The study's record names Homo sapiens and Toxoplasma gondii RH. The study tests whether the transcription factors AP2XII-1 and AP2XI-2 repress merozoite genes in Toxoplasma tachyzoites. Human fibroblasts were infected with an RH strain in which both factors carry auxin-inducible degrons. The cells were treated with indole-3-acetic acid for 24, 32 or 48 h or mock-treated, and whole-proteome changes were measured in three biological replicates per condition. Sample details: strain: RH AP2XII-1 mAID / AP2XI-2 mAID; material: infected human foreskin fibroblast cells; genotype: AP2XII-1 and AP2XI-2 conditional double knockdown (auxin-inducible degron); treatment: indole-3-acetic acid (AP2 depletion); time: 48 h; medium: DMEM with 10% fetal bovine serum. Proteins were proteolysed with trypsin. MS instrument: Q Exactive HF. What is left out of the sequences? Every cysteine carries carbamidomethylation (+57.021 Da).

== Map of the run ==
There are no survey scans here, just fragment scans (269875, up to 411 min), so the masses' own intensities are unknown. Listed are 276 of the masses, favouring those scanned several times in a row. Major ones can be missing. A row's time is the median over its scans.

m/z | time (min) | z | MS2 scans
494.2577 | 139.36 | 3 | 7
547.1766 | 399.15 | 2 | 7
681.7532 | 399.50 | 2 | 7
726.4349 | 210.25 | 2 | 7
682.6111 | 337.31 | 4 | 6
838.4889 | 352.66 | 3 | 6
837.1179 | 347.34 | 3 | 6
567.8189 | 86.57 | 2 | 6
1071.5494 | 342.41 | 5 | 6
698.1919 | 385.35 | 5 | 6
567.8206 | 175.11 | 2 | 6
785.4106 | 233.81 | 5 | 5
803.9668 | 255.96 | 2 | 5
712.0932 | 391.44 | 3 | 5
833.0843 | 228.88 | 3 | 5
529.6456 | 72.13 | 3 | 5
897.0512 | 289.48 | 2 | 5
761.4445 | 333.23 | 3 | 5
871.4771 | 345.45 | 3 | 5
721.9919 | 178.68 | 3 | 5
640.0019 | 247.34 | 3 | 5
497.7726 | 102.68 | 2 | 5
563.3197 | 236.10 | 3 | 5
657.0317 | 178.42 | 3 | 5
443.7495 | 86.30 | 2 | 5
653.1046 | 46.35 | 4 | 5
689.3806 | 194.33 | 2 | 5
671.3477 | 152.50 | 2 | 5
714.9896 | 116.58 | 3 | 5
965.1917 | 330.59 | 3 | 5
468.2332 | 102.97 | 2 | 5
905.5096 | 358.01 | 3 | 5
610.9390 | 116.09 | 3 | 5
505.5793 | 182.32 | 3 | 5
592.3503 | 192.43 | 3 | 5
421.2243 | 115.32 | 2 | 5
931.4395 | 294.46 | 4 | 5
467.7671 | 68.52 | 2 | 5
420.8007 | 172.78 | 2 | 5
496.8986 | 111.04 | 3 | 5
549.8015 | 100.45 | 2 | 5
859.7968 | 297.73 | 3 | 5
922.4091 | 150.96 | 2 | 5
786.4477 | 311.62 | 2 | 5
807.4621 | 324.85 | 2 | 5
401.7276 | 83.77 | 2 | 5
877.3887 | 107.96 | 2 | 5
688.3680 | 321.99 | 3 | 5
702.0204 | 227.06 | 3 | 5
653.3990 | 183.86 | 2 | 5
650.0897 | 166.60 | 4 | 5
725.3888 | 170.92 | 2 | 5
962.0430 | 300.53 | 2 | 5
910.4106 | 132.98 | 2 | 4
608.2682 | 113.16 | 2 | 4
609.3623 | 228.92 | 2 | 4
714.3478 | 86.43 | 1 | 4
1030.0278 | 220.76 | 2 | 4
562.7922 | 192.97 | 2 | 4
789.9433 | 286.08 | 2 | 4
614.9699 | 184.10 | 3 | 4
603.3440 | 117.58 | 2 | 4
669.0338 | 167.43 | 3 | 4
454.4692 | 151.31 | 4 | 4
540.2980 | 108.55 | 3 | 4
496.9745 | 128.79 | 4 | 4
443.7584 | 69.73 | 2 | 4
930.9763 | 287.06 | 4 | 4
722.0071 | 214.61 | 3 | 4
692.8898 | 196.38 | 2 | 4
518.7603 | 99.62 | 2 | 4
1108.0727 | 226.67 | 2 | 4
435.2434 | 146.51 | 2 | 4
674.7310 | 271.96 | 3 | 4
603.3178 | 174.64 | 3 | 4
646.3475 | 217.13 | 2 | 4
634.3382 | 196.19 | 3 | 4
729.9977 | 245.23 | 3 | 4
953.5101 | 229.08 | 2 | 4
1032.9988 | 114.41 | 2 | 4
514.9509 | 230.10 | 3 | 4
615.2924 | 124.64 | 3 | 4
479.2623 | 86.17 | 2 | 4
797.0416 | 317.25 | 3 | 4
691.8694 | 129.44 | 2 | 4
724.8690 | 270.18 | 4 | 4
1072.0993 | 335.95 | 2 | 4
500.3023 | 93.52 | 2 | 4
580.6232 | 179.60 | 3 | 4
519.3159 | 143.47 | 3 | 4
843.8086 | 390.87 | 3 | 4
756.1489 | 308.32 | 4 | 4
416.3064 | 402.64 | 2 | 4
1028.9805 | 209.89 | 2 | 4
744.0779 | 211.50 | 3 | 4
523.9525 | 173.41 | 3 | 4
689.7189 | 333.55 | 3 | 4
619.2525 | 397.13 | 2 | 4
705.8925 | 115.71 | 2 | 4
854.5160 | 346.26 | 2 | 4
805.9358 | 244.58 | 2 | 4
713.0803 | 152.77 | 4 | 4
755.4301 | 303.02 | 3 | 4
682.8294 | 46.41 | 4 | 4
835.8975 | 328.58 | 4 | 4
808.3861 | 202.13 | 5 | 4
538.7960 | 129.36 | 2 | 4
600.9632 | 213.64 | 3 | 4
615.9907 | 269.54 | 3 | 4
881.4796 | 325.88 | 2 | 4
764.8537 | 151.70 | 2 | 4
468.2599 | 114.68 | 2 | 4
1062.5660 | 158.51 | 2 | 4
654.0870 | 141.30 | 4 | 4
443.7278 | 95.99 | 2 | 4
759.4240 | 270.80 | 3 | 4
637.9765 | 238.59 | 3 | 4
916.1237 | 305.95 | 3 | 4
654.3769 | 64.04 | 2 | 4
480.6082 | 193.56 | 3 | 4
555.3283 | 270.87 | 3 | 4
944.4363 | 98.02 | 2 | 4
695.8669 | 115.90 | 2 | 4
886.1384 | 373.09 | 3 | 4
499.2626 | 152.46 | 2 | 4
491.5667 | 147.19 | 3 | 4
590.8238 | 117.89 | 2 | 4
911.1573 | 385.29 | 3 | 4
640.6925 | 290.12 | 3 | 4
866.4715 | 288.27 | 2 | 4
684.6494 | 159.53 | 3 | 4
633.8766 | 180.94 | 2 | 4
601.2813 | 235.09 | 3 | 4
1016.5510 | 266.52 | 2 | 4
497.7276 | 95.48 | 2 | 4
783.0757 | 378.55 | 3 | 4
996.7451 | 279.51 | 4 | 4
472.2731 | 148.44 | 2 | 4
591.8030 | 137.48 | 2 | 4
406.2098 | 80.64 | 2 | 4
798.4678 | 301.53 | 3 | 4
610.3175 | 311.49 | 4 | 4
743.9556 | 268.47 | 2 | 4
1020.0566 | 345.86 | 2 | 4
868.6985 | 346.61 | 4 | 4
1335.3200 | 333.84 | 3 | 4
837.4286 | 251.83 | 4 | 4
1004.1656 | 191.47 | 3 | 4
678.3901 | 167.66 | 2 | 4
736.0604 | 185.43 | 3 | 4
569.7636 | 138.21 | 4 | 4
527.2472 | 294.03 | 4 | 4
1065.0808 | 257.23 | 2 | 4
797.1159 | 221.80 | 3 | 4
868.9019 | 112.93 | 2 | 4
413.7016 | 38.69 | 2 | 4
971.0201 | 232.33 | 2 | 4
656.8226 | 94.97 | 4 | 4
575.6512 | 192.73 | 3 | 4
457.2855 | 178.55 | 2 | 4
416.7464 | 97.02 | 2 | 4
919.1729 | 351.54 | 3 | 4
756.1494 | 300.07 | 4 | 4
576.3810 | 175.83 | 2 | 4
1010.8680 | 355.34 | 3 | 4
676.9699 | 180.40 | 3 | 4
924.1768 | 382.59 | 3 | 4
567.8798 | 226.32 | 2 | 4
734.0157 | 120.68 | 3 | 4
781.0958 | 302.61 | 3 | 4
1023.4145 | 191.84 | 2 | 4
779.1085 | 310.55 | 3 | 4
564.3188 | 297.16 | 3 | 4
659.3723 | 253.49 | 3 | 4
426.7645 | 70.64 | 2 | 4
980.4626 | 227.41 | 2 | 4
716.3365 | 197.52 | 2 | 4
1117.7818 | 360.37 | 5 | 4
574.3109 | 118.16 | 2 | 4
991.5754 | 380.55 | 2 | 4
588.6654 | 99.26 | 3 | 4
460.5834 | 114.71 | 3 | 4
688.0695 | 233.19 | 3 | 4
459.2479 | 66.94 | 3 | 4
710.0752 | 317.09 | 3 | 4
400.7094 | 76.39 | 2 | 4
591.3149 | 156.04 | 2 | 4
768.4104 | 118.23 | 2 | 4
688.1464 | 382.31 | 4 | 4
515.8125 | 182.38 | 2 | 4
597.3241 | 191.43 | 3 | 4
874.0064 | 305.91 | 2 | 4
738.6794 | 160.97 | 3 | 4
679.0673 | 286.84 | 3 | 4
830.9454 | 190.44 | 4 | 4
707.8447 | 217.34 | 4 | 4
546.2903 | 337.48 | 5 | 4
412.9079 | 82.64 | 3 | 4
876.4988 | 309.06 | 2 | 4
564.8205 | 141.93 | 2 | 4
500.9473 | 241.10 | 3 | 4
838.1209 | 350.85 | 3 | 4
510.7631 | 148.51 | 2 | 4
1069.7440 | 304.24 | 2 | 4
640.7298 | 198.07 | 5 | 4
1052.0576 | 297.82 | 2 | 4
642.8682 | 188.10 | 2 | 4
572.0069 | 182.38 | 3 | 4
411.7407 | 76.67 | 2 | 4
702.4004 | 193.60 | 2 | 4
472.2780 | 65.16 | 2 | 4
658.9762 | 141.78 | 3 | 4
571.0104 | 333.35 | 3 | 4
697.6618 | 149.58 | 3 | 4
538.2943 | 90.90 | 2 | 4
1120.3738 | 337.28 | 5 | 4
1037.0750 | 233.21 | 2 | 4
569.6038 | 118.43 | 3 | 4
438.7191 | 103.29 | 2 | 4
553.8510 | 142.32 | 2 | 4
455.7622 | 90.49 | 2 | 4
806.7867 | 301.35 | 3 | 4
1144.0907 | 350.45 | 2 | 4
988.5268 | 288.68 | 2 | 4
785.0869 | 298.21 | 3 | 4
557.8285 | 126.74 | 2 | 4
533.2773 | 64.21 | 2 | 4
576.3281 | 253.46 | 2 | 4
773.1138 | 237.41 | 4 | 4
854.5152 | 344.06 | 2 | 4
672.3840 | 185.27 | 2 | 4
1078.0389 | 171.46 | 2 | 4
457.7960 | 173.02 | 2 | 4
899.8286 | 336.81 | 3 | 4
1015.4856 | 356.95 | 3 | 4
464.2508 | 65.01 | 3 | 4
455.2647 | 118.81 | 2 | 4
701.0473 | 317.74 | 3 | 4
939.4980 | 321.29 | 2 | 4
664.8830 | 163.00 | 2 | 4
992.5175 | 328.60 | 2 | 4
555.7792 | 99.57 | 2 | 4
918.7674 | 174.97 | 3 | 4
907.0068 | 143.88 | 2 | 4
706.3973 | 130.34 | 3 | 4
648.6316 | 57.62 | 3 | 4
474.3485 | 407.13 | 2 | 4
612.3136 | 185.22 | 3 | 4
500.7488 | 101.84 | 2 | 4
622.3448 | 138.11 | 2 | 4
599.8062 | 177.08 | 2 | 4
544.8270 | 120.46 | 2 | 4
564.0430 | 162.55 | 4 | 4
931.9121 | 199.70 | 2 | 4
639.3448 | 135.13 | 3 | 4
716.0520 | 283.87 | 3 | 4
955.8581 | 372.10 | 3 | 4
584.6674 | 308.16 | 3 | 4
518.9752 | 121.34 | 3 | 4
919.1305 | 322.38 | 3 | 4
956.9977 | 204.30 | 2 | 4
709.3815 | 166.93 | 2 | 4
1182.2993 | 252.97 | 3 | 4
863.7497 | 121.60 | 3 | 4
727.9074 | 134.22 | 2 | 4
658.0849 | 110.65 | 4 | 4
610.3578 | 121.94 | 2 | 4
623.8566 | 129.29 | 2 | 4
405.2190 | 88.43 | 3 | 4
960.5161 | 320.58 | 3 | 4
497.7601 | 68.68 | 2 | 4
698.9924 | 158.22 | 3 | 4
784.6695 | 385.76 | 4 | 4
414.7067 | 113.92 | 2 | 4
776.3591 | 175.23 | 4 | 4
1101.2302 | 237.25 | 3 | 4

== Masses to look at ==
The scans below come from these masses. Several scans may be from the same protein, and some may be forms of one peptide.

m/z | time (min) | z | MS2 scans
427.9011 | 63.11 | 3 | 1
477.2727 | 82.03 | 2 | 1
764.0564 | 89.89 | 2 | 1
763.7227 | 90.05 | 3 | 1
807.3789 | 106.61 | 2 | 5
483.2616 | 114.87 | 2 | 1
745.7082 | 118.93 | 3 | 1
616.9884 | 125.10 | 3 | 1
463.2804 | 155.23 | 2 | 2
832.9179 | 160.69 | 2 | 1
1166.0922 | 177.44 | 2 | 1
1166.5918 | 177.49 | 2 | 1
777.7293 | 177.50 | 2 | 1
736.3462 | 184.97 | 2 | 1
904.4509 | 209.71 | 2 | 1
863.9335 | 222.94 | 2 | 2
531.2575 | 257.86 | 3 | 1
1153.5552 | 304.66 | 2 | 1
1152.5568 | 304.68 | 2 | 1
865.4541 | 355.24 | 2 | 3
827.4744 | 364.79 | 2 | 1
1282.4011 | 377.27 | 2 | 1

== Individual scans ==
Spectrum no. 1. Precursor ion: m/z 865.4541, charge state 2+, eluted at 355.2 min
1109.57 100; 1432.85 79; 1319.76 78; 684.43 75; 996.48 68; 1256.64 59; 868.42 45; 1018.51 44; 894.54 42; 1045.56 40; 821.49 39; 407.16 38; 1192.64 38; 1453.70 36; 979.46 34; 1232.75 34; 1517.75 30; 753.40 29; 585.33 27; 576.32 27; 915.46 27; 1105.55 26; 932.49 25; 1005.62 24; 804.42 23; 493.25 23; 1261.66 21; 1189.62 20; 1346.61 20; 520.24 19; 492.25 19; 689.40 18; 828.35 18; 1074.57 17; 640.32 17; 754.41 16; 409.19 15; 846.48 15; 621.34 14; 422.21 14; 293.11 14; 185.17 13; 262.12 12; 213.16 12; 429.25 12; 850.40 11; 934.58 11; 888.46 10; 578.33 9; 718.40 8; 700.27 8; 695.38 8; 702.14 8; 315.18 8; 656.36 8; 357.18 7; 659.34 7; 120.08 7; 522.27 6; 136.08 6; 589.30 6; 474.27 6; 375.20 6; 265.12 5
Leading candidate: VIFNFLQDLFAM[+15.9949]QK
Confidence: confident, 99%
Peak labels: y3+ = 422.21; y4+ = 493.25; y5+ = 640.32; y6+ = 753.40; y7+ = 868.42; y8+ = 996.48; y9+ = 1109.57; y10+ = 1256.64; y12+ = 1517.75; b2+ = 213.16; b4+ = 474.27; b5+ = 621.34; y4-CH4SO+ = 429.25; y5-CH4SO+ = 576.32; y6-CH4SO+ = 689.40; y7-CH4SO+ = 804.42; y8-NH3+ = 979.46; y10-CH4SO+ = 1192.64; a2+ = 185.17; int LQD = 357.18; int IFN = 375.20; int FNF = 409.19; int IFNF = 522.27; immonium F = 120.08

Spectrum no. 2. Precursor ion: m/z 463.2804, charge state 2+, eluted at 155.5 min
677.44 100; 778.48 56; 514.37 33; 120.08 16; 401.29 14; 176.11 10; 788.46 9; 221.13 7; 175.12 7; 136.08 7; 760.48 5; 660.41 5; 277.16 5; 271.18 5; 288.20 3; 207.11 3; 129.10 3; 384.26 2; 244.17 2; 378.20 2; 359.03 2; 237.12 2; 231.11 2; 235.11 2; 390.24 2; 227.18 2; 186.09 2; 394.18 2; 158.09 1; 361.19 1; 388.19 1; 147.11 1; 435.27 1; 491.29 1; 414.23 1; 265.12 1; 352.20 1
Leading candidate: FTYLLLR
Confidence: confident, 99%
Peak labels: y1+ = 175.12; y2+ = 288.20; y3+ = 401.29; y4+ = 514.37; y5+ = 677.44; y6+ = 778.48; y1-NH3+ = 158.09; y2-NH3+ = 271.18; y3-NH3+ = 384.26; y5-NH3+ = 660.41; y6-H2O+ = 760.48; b2-H2O+ = 231.11; b3-H2O+ = 394.18; a2+ = 221.13; int LL = 227.18; int TY-CO = 237.12; int TY = 265.12; int YL = 277.16; int TYL = 378.20; int YLL = 390.24; int TYLL = 491.29; immonium F = 120.08; immonium Y = 136.08

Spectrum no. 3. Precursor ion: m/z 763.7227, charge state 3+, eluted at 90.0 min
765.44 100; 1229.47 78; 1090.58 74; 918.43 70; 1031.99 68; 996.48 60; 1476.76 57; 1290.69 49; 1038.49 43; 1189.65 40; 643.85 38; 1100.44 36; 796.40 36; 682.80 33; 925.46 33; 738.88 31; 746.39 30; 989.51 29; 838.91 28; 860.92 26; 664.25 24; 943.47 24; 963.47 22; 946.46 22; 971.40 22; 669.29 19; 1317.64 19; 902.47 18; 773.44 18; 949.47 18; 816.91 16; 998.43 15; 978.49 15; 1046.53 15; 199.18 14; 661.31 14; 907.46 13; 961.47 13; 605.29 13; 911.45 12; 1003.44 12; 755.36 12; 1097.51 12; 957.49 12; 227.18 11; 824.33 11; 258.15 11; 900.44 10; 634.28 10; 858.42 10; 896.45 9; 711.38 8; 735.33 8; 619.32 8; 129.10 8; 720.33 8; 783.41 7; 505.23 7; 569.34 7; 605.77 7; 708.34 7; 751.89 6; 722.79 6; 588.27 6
Leading candidate: ILAGVDEDGETVTTDRDIIEK
Confidence: confident, 99%
Peak labels: y6+ = 773.44; y8+ = 989.51; y9+ = 1090.58; y10+ = 1189.65; y11+ = 1290.69; y13+ = 1476.76; y13++ = 738.88; y14++ = 796.40; y15++ = 860.92; y16++ = 918.43; y18++ = 996.48; y19++ = 1031.99; b2+ = 227.18; b6+ = 569.34; y1-H2O+ = 129.10; y2-H2O+ = 258.15; a2+ = 199.18

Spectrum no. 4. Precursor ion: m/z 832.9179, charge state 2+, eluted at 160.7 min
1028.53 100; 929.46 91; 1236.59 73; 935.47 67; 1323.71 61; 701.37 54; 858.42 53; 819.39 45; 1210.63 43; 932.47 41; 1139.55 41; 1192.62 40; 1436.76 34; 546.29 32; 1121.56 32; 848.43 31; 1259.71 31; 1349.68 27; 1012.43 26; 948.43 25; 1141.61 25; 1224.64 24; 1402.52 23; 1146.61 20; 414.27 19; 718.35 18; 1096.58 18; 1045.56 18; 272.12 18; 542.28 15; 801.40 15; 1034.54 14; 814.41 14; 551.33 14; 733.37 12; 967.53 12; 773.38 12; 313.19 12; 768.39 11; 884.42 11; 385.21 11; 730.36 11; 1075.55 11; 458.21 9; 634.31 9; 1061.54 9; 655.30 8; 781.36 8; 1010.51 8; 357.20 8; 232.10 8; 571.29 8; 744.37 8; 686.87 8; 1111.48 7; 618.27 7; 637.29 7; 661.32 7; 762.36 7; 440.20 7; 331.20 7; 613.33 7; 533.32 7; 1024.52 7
Leading candidate: AGICAFLIGTDPQSSK
Confidence: probable, 90%
Peak labels: y5+ = 546.29; y6+ = 661.32; y7+ = 762.36; y8+ = 819.39; y9+ = 932.47; y10+ = 1045.56; y11+ = 1192.62; b7+ = 733.37; y10-NH3+ = 1028.53
Probably mixed in: GDVLITNDGATILNEM[+15.9949]AVVHPVAK/3 at m/z 831.78, with b3+ = 272.12; b4+ = 385.21; y4+ = 414.27; y5+ = 551.33; y11+ = 1210.63; y12+ = 1323.71

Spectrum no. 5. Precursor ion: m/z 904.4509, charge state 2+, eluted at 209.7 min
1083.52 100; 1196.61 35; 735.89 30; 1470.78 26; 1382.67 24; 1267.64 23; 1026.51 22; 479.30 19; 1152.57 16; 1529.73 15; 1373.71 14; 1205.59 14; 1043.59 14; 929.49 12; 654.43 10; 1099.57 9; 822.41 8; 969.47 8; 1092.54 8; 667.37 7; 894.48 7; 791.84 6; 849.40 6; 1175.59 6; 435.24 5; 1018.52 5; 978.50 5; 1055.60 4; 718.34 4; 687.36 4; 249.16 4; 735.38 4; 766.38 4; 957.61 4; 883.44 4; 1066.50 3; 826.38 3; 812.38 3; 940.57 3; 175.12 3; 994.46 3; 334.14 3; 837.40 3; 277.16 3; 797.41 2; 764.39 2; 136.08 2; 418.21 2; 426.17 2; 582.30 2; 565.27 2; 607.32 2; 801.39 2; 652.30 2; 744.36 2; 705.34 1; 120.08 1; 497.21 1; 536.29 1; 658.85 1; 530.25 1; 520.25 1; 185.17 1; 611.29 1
Leading candidate: LYFDALGGFSQATPYR selected as M+2
Confidence: confident, 99%
Peak labels: y1+ = 175.12; y3+ = 435.24; y4+ = 536.29; y5+ = 607.32; y6+ = 735.38; y7+ = 822.41; y8+ = 969.47; y9+ = 1026.51; y10+ = 1083.52; y11+ = 1196.61; y12+ = 1267.64; y13+ = 1382.67; y14+ = 1529.73; b2+ = 277.16; b8+ = 837.40; y3-NH3+ = 418.21; y6-NH3+ = 718.34; y10-NH3+ = 1066.50; a2+ = 249.16; int FDA = 334.14; int YFD = 426.17; int YFDA = 497.21; immonium F = 120.08; immonium Y = 136.08

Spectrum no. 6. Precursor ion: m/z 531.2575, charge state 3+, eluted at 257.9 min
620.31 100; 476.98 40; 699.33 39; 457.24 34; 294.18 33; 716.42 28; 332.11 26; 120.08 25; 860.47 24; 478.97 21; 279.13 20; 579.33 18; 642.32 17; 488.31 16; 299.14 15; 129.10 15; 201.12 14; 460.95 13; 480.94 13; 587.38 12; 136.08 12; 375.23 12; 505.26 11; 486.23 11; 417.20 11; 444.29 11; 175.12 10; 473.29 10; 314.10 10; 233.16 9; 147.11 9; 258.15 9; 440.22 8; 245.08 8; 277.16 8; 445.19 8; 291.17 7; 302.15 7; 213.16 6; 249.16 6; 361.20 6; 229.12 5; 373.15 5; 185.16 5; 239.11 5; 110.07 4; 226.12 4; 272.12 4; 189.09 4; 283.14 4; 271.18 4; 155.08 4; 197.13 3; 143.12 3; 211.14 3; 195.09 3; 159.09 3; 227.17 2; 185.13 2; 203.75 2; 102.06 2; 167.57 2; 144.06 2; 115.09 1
Leading candidate: DTDIVDEAIYYFK
Confidence: confident, 99%
Peak labels: y1+ = 147.11; y2+ = 294.18; y3+ = 457.24; y4+ = 620.31; b3+ = 332.11; b4+ = 445.19; y1-H2O+ = 129.10; y2-NH3+ = 277.16; y3-NH3+ = 440.22; b3-H2O+ = 314.10; a2+ = 189.09; a4+ = 417.20; immonium E = 102.06; immonium F = 120.08; immonium Y = 136.08

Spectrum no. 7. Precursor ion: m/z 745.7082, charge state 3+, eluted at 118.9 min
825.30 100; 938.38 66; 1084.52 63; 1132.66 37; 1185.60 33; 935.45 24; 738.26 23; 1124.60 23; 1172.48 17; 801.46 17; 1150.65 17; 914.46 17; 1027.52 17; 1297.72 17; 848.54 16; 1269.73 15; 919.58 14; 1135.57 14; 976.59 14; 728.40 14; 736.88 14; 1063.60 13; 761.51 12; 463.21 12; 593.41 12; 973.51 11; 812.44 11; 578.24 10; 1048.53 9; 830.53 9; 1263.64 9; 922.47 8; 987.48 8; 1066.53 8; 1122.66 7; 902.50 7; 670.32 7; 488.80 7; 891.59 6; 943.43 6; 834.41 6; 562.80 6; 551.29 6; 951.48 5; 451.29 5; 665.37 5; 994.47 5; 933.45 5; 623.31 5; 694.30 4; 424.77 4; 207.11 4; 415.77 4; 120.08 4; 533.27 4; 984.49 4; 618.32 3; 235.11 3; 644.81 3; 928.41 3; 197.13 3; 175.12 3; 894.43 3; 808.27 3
Leading candidate: ILRPLPASAGSSFLSCDQCR
Confidence: confident, 99%
Peak labels: y1+ = 175.12; y3+ = 463.21; y4+ = 578.24; y5+ = 738.26; y6+ = 825.30; y7+ = 938.38; y9+ = 1172.48; y12++ = 694.30; y18+++ = 670.32; b5+ = 593.41; b7+ = 761.51; b8+ = 848.54; b8++ = 424.77; b9+ = 919.58; b10+ = 976.59; b10++ = 488.80; b12+ = 1150.65; b13+ = 1297.72; y6-NH3+ = 808.27; b8-H2O+ = 830.53; b8-H2O++ = 415.77; b9-H2O++ = 451.29; b12-H2O+ = 1132.66; a12+ = 1122.66; a13+ = 1269.73; int SF-CO = 207.11; int SF = 235.11; immonium F = 120.08

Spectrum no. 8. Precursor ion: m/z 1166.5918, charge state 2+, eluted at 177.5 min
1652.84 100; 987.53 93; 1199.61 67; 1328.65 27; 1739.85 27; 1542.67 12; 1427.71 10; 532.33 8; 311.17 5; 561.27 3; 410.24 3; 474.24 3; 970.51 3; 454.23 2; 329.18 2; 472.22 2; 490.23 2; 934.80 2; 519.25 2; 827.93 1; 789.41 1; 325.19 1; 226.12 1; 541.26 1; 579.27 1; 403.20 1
Leading candidate: AAVSVYSPQVEPDPTAADIMLR selected as M+2
Confidence: probable, 90%
Peak labels: y4+ = 532.33; y9+ = 987.53; y11+ = 1199.61; y12+ = 1328.65; y13+ = 1427.71; y15+ = 1652.84; y16+ = 1739.85; b4+ = 329.18; y9-NH3+ = 970.51; b4-H2O+ = 311.17; b5-H2O+ = 410.24; int PQ = 226.12; int PQV = 325.19; int PQVE = 454.23

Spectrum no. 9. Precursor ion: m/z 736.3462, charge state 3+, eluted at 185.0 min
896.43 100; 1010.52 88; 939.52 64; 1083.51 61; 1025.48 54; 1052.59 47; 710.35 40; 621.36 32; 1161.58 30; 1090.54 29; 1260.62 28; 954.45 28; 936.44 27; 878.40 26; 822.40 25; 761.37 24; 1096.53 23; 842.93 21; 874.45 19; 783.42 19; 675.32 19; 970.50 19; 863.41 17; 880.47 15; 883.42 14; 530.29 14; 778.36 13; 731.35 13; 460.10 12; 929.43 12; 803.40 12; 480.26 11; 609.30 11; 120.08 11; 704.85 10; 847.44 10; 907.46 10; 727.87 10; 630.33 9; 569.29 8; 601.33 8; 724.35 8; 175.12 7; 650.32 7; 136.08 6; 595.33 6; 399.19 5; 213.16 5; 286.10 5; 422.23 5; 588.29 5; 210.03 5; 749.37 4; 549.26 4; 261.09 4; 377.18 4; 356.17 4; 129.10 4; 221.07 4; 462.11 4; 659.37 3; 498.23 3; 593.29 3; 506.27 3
Leading candidate: VYDKEENFVFNFSEFHR
Confidence: confident, 99%
Peak labels: y1+ = 175.12; y4+ = 588.29; y5+ = 675.32; y6+ = 822.40; y7+ = 936.44; y8+ = 1083.51; b4+ = 506.27; b7+ = 878.40; y12-NH3++ = 778.36; immonium F = 120.08; immonium Y = 136.08

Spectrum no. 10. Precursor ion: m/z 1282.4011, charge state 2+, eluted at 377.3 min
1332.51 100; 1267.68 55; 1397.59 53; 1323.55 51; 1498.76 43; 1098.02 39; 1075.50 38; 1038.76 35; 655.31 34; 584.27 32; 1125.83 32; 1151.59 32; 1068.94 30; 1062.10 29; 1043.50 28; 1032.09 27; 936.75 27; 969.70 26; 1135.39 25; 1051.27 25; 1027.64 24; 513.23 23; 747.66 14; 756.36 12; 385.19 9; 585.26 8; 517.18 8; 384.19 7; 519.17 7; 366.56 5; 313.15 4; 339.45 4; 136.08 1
Leading candidate: no confident match

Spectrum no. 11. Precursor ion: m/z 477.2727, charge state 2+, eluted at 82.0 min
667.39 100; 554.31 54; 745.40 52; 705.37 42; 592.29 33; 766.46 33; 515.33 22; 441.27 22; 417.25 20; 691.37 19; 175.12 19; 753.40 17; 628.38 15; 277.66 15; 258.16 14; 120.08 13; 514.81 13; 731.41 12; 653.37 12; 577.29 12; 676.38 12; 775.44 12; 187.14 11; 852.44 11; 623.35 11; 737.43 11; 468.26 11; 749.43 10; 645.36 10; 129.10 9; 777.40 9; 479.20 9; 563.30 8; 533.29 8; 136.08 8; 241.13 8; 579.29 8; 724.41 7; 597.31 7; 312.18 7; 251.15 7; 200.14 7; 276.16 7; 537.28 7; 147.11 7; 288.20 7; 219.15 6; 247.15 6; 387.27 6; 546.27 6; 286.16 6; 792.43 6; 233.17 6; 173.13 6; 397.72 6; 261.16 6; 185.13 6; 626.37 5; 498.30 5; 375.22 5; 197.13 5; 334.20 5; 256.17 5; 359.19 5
Leading candidate: WVIHIER selected as M+1
Confidence: likely, 75%
Peak labels: y1+ = 175.12; y3+ = 417.25; y4+ = 554.31; y4++ = 277.66; y5+ = 667.39; y5++ = 334.20; y6+ = 766.46; b2+ = 286.16; y4-NH3+ = 537.28; y6-NH3+ = 749.43; y6-NH3++ = 375.22; a2+ = 258.16; parent-NH3++ = 468.26

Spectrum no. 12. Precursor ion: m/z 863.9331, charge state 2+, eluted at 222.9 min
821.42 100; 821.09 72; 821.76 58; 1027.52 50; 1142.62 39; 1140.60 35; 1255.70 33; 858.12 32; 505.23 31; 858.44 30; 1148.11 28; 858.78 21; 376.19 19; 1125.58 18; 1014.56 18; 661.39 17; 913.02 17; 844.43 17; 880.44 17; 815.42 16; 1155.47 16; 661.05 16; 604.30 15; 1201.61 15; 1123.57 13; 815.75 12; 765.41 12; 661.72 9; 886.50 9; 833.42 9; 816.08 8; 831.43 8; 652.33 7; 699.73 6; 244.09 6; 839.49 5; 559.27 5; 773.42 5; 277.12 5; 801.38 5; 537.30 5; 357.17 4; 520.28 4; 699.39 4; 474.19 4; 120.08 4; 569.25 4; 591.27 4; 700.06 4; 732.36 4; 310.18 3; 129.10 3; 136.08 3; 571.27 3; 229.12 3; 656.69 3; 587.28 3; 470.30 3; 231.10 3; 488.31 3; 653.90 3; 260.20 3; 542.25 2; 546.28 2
Leading candidate: TEQDLLFDIDQVYK
Confidence: confident, 99%
Peak labels: y2+ = 310.18; y4+ = 537.30; y5+ = 652.33; y6+ = 765.41; y7+ = 880.44; y8+ = 1027.52; y9+ = 1140.60; b2+ = 231.10; b4+ = 474.19; b5+ = 587.28; y1-H2O+ = 129.10; y4-NH3+ = 520.28; y9-NH3+ = 1123.57; b5-H2O+ = 569.25; a5+ = 559.27; immonium F = 120.08; immonium Y = 136.08
Probably mixed in: KDLLLQQLNLLEER/2 at m/z 863.00, with b4+ = 470.30; y6+ = 773.42; y7+ = 886.50; y8+ = 1014.56; y9+ = 1142.62; y10+ = 1255.70

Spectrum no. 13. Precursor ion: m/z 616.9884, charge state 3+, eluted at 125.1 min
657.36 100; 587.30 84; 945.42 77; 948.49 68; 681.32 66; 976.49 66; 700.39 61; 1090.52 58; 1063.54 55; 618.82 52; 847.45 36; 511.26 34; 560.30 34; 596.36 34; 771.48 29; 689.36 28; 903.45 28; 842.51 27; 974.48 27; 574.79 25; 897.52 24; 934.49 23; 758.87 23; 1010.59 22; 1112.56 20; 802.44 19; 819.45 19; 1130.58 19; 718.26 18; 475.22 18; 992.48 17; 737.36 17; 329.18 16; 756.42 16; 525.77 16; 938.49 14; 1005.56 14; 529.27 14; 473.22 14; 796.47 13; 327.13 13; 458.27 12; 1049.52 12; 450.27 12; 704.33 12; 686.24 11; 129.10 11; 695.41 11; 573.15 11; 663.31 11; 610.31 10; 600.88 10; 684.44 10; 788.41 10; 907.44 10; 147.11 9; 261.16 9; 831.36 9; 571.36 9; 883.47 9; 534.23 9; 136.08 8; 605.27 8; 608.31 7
Leading candidate: no reliable match

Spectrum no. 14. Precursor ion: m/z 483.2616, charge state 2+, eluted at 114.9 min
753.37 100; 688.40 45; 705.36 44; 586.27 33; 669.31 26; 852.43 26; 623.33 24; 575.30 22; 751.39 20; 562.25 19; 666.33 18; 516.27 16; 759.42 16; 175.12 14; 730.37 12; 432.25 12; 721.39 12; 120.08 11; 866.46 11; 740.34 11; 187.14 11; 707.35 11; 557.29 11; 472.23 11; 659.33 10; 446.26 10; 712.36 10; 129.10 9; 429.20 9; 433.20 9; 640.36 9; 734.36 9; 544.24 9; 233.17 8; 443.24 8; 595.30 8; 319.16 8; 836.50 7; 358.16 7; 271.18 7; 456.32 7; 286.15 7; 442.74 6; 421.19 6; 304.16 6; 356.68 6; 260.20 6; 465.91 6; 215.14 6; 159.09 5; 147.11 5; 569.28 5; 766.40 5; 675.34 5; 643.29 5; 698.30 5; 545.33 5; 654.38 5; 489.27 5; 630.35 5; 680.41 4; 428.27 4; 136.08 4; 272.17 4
Leading candidate: LFCLIGDK
Confidence: confident, 99%
Peak labels: y1+ = 147.11; y3+ = 319.16; y4+ = 432.25; y5+ = 545.33; y6+ = 705.36; y7+ = 852.43; b3+ = 421.19; y1-H2O+ = 129.10; a2+ = 233.17; immonium F = 120.08
Probably mixed in: TLSAFSWR/2 at m/z 484.26, with y1+ = 175.12; b2+ = 215.14; y4+ = 595.30; y5+ = 666.33; y6+ = 753.37; y7+ = 866.46

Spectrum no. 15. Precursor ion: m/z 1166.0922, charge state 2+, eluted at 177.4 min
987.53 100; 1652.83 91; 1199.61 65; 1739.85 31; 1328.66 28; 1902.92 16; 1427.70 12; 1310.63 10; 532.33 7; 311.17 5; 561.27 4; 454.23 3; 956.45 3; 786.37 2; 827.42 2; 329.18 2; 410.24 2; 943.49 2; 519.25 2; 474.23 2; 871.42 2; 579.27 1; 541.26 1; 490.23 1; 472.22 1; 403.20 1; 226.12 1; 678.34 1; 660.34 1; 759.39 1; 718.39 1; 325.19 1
Leading candidate: AAVSVYSPQVEPDPTAADIMLR selected as M+1
Confidence: probable, 90%
Peak labels: y4+ = 532.33; y6+ = 718.39; y9+ = 987.53; y11+ = 1199.61; y12+ = 1328.66; y13+ = 1427.70; y15+ = 1652.83; y16+ = 1739.85; y17+ = 1902.92; b4+ = 329.18; b7+ = 678.34; y12-H2O+ = 1310.63; b4-H2O+ = 311.17; b5-H2O+ = 410.24; b7-H2O+ = 660.34; int PQ = 226.12; int PQV = 325.19; int PQVE = 454.23

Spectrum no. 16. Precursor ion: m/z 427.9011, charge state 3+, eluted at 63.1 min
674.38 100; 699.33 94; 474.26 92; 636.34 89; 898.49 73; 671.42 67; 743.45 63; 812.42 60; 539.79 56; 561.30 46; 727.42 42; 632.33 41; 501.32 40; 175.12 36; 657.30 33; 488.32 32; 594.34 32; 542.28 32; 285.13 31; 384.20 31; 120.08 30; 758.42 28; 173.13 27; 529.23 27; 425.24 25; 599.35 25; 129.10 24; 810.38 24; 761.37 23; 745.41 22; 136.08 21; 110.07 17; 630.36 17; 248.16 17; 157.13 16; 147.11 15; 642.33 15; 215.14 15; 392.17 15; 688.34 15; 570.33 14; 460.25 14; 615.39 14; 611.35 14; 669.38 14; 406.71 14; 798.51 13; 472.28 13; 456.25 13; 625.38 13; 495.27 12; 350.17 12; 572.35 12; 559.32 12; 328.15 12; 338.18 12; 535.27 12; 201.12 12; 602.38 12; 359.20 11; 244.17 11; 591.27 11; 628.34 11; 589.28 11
Leading candidate: VFHPLVDPETK
Confidence: confident, 99%
Peak labels: y1+ = 147.11; y2+ = 248.16; y4+ = 474.26; y5+ = 589.28; y8+ = 898.49; b3+ = 384.20; b5+ = 594.34; y1-H2O+ = 129.10; y3-H2O+ = 359.20; y4-H2O+ = 456.25; immonium H = 110.07; immonium F = 120.08

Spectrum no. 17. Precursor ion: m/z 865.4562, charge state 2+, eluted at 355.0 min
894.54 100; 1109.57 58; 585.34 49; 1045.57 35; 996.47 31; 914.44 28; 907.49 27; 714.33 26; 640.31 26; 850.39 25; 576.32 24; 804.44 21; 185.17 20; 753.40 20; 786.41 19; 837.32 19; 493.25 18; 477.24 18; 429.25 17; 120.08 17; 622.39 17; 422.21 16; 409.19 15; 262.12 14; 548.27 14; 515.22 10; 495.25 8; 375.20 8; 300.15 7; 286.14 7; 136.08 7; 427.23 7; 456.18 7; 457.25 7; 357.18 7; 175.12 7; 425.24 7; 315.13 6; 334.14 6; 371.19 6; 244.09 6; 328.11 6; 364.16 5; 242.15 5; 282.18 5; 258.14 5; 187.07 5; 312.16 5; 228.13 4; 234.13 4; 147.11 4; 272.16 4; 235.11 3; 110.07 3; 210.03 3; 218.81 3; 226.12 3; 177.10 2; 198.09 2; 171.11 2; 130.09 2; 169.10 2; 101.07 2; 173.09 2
The same precursor as scan 1 and at about the same time. The peaks in common include that scan's y3+, y4+, y5+, y6+, y8+ and y9+.
Leading candidate: VIFNFLQDLFAM[+15.9949]QK
Confidence: confident, 99%
Peak labels: y1+ = 147.11; y3+ = 422.21; y4+ = 493.25; y5+ = 640.31; y6+ = 753.40; y8+ = 996.47; y9+ = 1109.57; y1-NH3+ = 130.09; y2-NH3+ = 258.14; y4-CH4SO+ = 429.25; y5-CH4SO+ = 576.32; y9-CH4SO+ = 1045.57; b4-NH3+ = 457.25; a2+ = 185.17; int LQD = 357.18; int IFN = 375.20; int FNF = 409.19; immonium Q = 101.07; immonium F = 120.08

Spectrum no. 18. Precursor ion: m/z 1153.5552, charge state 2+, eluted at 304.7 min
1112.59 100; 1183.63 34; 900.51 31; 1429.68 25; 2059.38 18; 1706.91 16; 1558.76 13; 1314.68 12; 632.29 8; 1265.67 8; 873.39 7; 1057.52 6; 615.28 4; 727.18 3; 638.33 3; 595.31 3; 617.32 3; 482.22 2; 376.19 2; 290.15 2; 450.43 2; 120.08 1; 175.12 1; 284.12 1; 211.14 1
Leading candidate: AAFLDDLEDMAPDGLIQWQR selected as M+2
Confidence: probable, 90%
Peak labels: y1+ = 175.12; y4+ = 617.32; y7+ = 900.51; y9+ = 1112.59; y10+ = 1183.63; y11+ = 1314.68; y12+ = 1429.68; y13+ = 1558.76; b3+ = 290.15; b6-H2O+ = 615.28; int APD = 284.12; int FLD = 376.19; immonium F = 120.08

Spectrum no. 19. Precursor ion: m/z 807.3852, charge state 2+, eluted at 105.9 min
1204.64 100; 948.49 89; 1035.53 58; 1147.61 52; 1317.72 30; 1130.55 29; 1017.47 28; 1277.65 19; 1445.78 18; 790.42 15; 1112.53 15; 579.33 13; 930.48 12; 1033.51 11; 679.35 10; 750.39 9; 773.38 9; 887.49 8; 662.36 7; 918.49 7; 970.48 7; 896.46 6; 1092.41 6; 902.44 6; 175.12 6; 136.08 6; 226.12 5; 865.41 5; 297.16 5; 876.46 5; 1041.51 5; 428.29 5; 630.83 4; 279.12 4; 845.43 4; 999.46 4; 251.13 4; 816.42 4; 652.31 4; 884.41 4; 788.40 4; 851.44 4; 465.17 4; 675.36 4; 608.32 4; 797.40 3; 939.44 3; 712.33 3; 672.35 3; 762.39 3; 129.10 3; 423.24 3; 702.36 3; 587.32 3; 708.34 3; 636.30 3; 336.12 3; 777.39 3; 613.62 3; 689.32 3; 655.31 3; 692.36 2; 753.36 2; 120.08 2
Leading candidate: no confident match

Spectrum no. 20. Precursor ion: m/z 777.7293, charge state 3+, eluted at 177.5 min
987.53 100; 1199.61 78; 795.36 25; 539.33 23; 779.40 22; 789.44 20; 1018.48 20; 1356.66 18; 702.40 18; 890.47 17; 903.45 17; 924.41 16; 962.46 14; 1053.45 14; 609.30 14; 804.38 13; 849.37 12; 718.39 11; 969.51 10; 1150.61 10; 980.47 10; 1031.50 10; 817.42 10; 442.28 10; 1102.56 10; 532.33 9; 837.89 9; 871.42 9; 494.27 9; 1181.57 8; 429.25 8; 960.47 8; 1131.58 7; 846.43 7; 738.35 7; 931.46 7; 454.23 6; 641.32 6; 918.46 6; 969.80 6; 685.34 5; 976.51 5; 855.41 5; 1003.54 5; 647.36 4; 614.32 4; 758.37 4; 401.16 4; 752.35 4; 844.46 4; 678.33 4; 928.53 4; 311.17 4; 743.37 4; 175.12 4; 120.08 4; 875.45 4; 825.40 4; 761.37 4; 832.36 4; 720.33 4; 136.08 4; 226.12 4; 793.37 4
Leading candidate: AAVSVYSPQVEPDPTAADIMLR selected as M+1
Confidence: confident, 99%
Peak labels: y1+ = 175.12; y4+ = 532.33; y5+ = 647.36; y6+ = 718.39; y7+ = 789.44; y8+ = 890.47; y9+ = 987.53; y9++ = 494.27; y10+ = 1102.56; y11+ = 1199.61; b7+ = 678.33; b9+ = 903.45; b11+ = 1131.58; y9-H2O+ = 969.51; b4-H2O+ = 311.17; int PQ = 226.12; int PQVE = 454.23; immonium Y = 136.08

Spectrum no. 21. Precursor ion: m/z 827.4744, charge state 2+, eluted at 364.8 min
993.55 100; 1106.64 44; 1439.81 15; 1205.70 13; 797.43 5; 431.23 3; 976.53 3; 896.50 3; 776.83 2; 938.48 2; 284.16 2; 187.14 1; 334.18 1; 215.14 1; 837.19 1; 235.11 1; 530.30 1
Leading candidate: TLSFVLPVGAFSLFR
Confidence: probable, 90%
Peak labels: y7+ = 797.43; y8+ = 896.50; y9+ = 993.55; y10+ = 1106.64; y11+ = 1205.70; y13+ = 1439.81; b2+ = 215.14; y9-NH3+ = 976.53; b3-H2O+ = 284.16; b4-H2O+ = 431.23; b5-H2O+ = 530.30; a2+ = 187.14; int SF = 235.11; int SFV = 334.18

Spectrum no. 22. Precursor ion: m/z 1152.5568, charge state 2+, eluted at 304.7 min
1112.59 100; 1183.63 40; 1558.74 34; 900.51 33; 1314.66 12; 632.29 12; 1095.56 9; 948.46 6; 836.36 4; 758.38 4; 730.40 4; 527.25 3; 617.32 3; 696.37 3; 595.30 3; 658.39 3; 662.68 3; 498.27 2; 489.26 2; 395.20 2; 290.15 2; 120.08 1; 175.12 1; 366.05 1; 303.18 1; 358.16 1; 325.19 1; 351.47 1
Leading candidate: AAFLDDLEDMAPDGLIQWQR
Confidence: confident, 99%
Peak labels: y1+ = 175.12; y2+ = 303.18; y3+ = 489.26; y4+ = 617.32; y5+ = 730.40; y7+ = 900.51; y9+ = 1112.59; y10+ = 1183.63; y11+ = 1314.66; y13+ = 1558.74; b3+ = 290.15; y9-NH3+ = 1095.56; immonium F = 120.08

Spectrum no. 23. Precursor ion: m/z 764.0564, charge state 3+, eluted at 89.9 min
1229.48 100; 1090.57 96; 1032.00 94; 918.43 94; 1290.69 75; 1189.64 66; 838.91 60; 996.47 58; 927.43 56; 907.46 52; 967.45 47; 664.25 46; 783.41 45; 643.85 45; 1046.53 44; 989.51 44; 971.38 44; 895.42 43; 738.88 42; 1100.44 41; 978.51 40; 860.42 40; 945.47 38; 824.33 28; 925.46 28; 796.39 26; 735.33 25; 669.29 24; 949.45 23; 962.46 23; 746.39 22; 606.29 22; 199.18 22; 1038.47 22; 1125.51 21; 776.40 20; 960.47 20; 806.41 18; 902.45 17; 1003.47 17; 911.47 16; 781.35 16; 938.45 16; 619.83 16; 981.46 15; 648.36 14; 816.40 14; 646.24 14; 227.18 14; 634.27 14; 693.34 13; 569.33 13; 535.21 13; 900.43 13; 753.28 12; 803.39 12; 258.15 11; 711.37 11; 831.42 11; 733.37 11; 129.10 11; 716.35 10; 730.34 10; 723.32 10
Leading candidate: ILAGVDEDGETVTTDRDIIEK selected as M+1
Confidence: confident, 99%
Peak labels: y9+ = 1090.57; y10+ = 1189.64; y11+ = 1290.69; y13++ = 738.88; y14++ = 796.39; y16++ = 918.43; y18++ = 996.47; y19++ = 1032.00; b2+ = 227.18; b6+ = 569.33; y1-H2O+ = 129.10; y2-H2O+ = 258.15; b10-H2O+ = 981.46; a2+ = 199.18

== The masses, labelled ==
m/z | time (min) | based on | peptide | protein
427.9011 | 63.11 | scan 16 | VFHPLVDPETK | Ubiquitin-conjugating enzyme domain-containing protein (B9Q0X8)
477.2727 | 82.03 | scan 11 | WVIHIER selected as M+1 (uncertain) | 60S ribosomal protein L26, putative (B6KH63), if the peptide is right
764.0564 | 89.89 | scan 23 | ILAGVDEDGETVTTDRDIIEK selected as M+1 | Ubiquitin-conjugating enzyme domain-containing protein (B9Q0X8)
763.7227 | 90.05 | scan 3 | ILAGVDEDGETVTTDRDIIEK | Ubiquitin-conjugating enzyme domain-containing protein (B9Q0X8)
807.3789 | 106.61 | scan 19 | no label | -
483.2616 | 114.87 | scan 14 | LFCLIGDK | TPR domain-containing protein (B9Q5A1)
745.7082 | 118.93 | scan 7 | ILRPLPASAGSSFLSCDQCR | 5'-deoxynucleotidase (B6KA19)
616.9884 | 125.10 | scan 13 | no label | -
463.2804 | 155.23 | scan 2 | FTYLLLR | TPR domain-containing protein (B9Q5A1)
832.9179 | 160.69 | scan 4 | AGICAFLIGTDPQSSK | 5'-deoxynucleotidase (B6KA19)
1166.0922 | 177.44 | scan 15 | AAVSVYSPQVEPDPTAADIMLR selected as M+1 | TPR domain-containing protein (B9Q5A1)
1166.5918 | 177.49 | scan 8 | AAVSVYSPQVEPDPTAADIMLR selected as M+2 | TPR domain-containing protein (B9Q5A1)
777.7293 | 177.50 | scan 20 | AAVSVYSPQVEPDPTAADIMLR selected as M+1 | TPR domain-containing protein (B9Q5A1)
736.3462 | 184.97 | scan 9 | VYDKEENFVFNFSEFHR | Ubiquitin-conjugating enzyme domain-containing protein (B9Q0X8)
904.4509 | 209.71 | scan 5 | LYFDALGGFSQATPYR selected as M+2 | TPR domain-containing protein (B9Q5A1)
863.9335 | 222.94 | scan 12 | TEQDLLFDIDQVYK | TPR domain-containing protein (B9Q5A1)
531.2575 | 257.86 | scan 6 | DTDIVDEAIYYFK | ARPC3
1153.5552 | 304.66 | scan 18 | AAFLDDLEDMAPDGLIQWQR selected as M+2 | TPR domain-containing protein (B9Q5A1)
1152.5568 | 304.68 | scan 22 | AAFLDDLEDMAPDGLIQWQR | TPR domain-containing protein (B9Q5A1)
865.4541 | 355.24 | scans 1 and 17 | VIFNFLQDLFAM[+15.9949]QK | TPR domain-containing protein (B9Q5A1)
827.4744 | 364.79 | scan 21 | TLSFVLPVGAFSLFR | TPR domain-containing protein (B9Q5A1)
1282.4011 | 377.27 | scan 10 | no label | -

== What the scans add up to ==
- Scans 1, 2, 5, 8, 12, 14, 15, 17, 18, 20, 21 and 22: 8 peptides of TPR domain-containing protein (BN1205_015880, B9Q5A1, Toxoplasma gondii). These scans cover residues 108-121, 157-163, 270-291, 347-361, 371-378, 411-426, 448-467 and 520-533 of its 1031 residues.
- Scans 3, 9, 16 and 23: 3 peptides of Ubiquitin-conjugating enzyme domain-containing protein (BN1205_049060, B9Q0X8, Toxoplasma gondii). These scans cover residues 56-76, 149-159 and 234-250 of its 302 residues.
- Scans 4 and 7: 2 peptides of 5'-deoxynucleotidase (BN1205_093430, B6KA19, Toxoplasma gondii). These scans cover residues 68-83 and 134-153 of its 305 residues.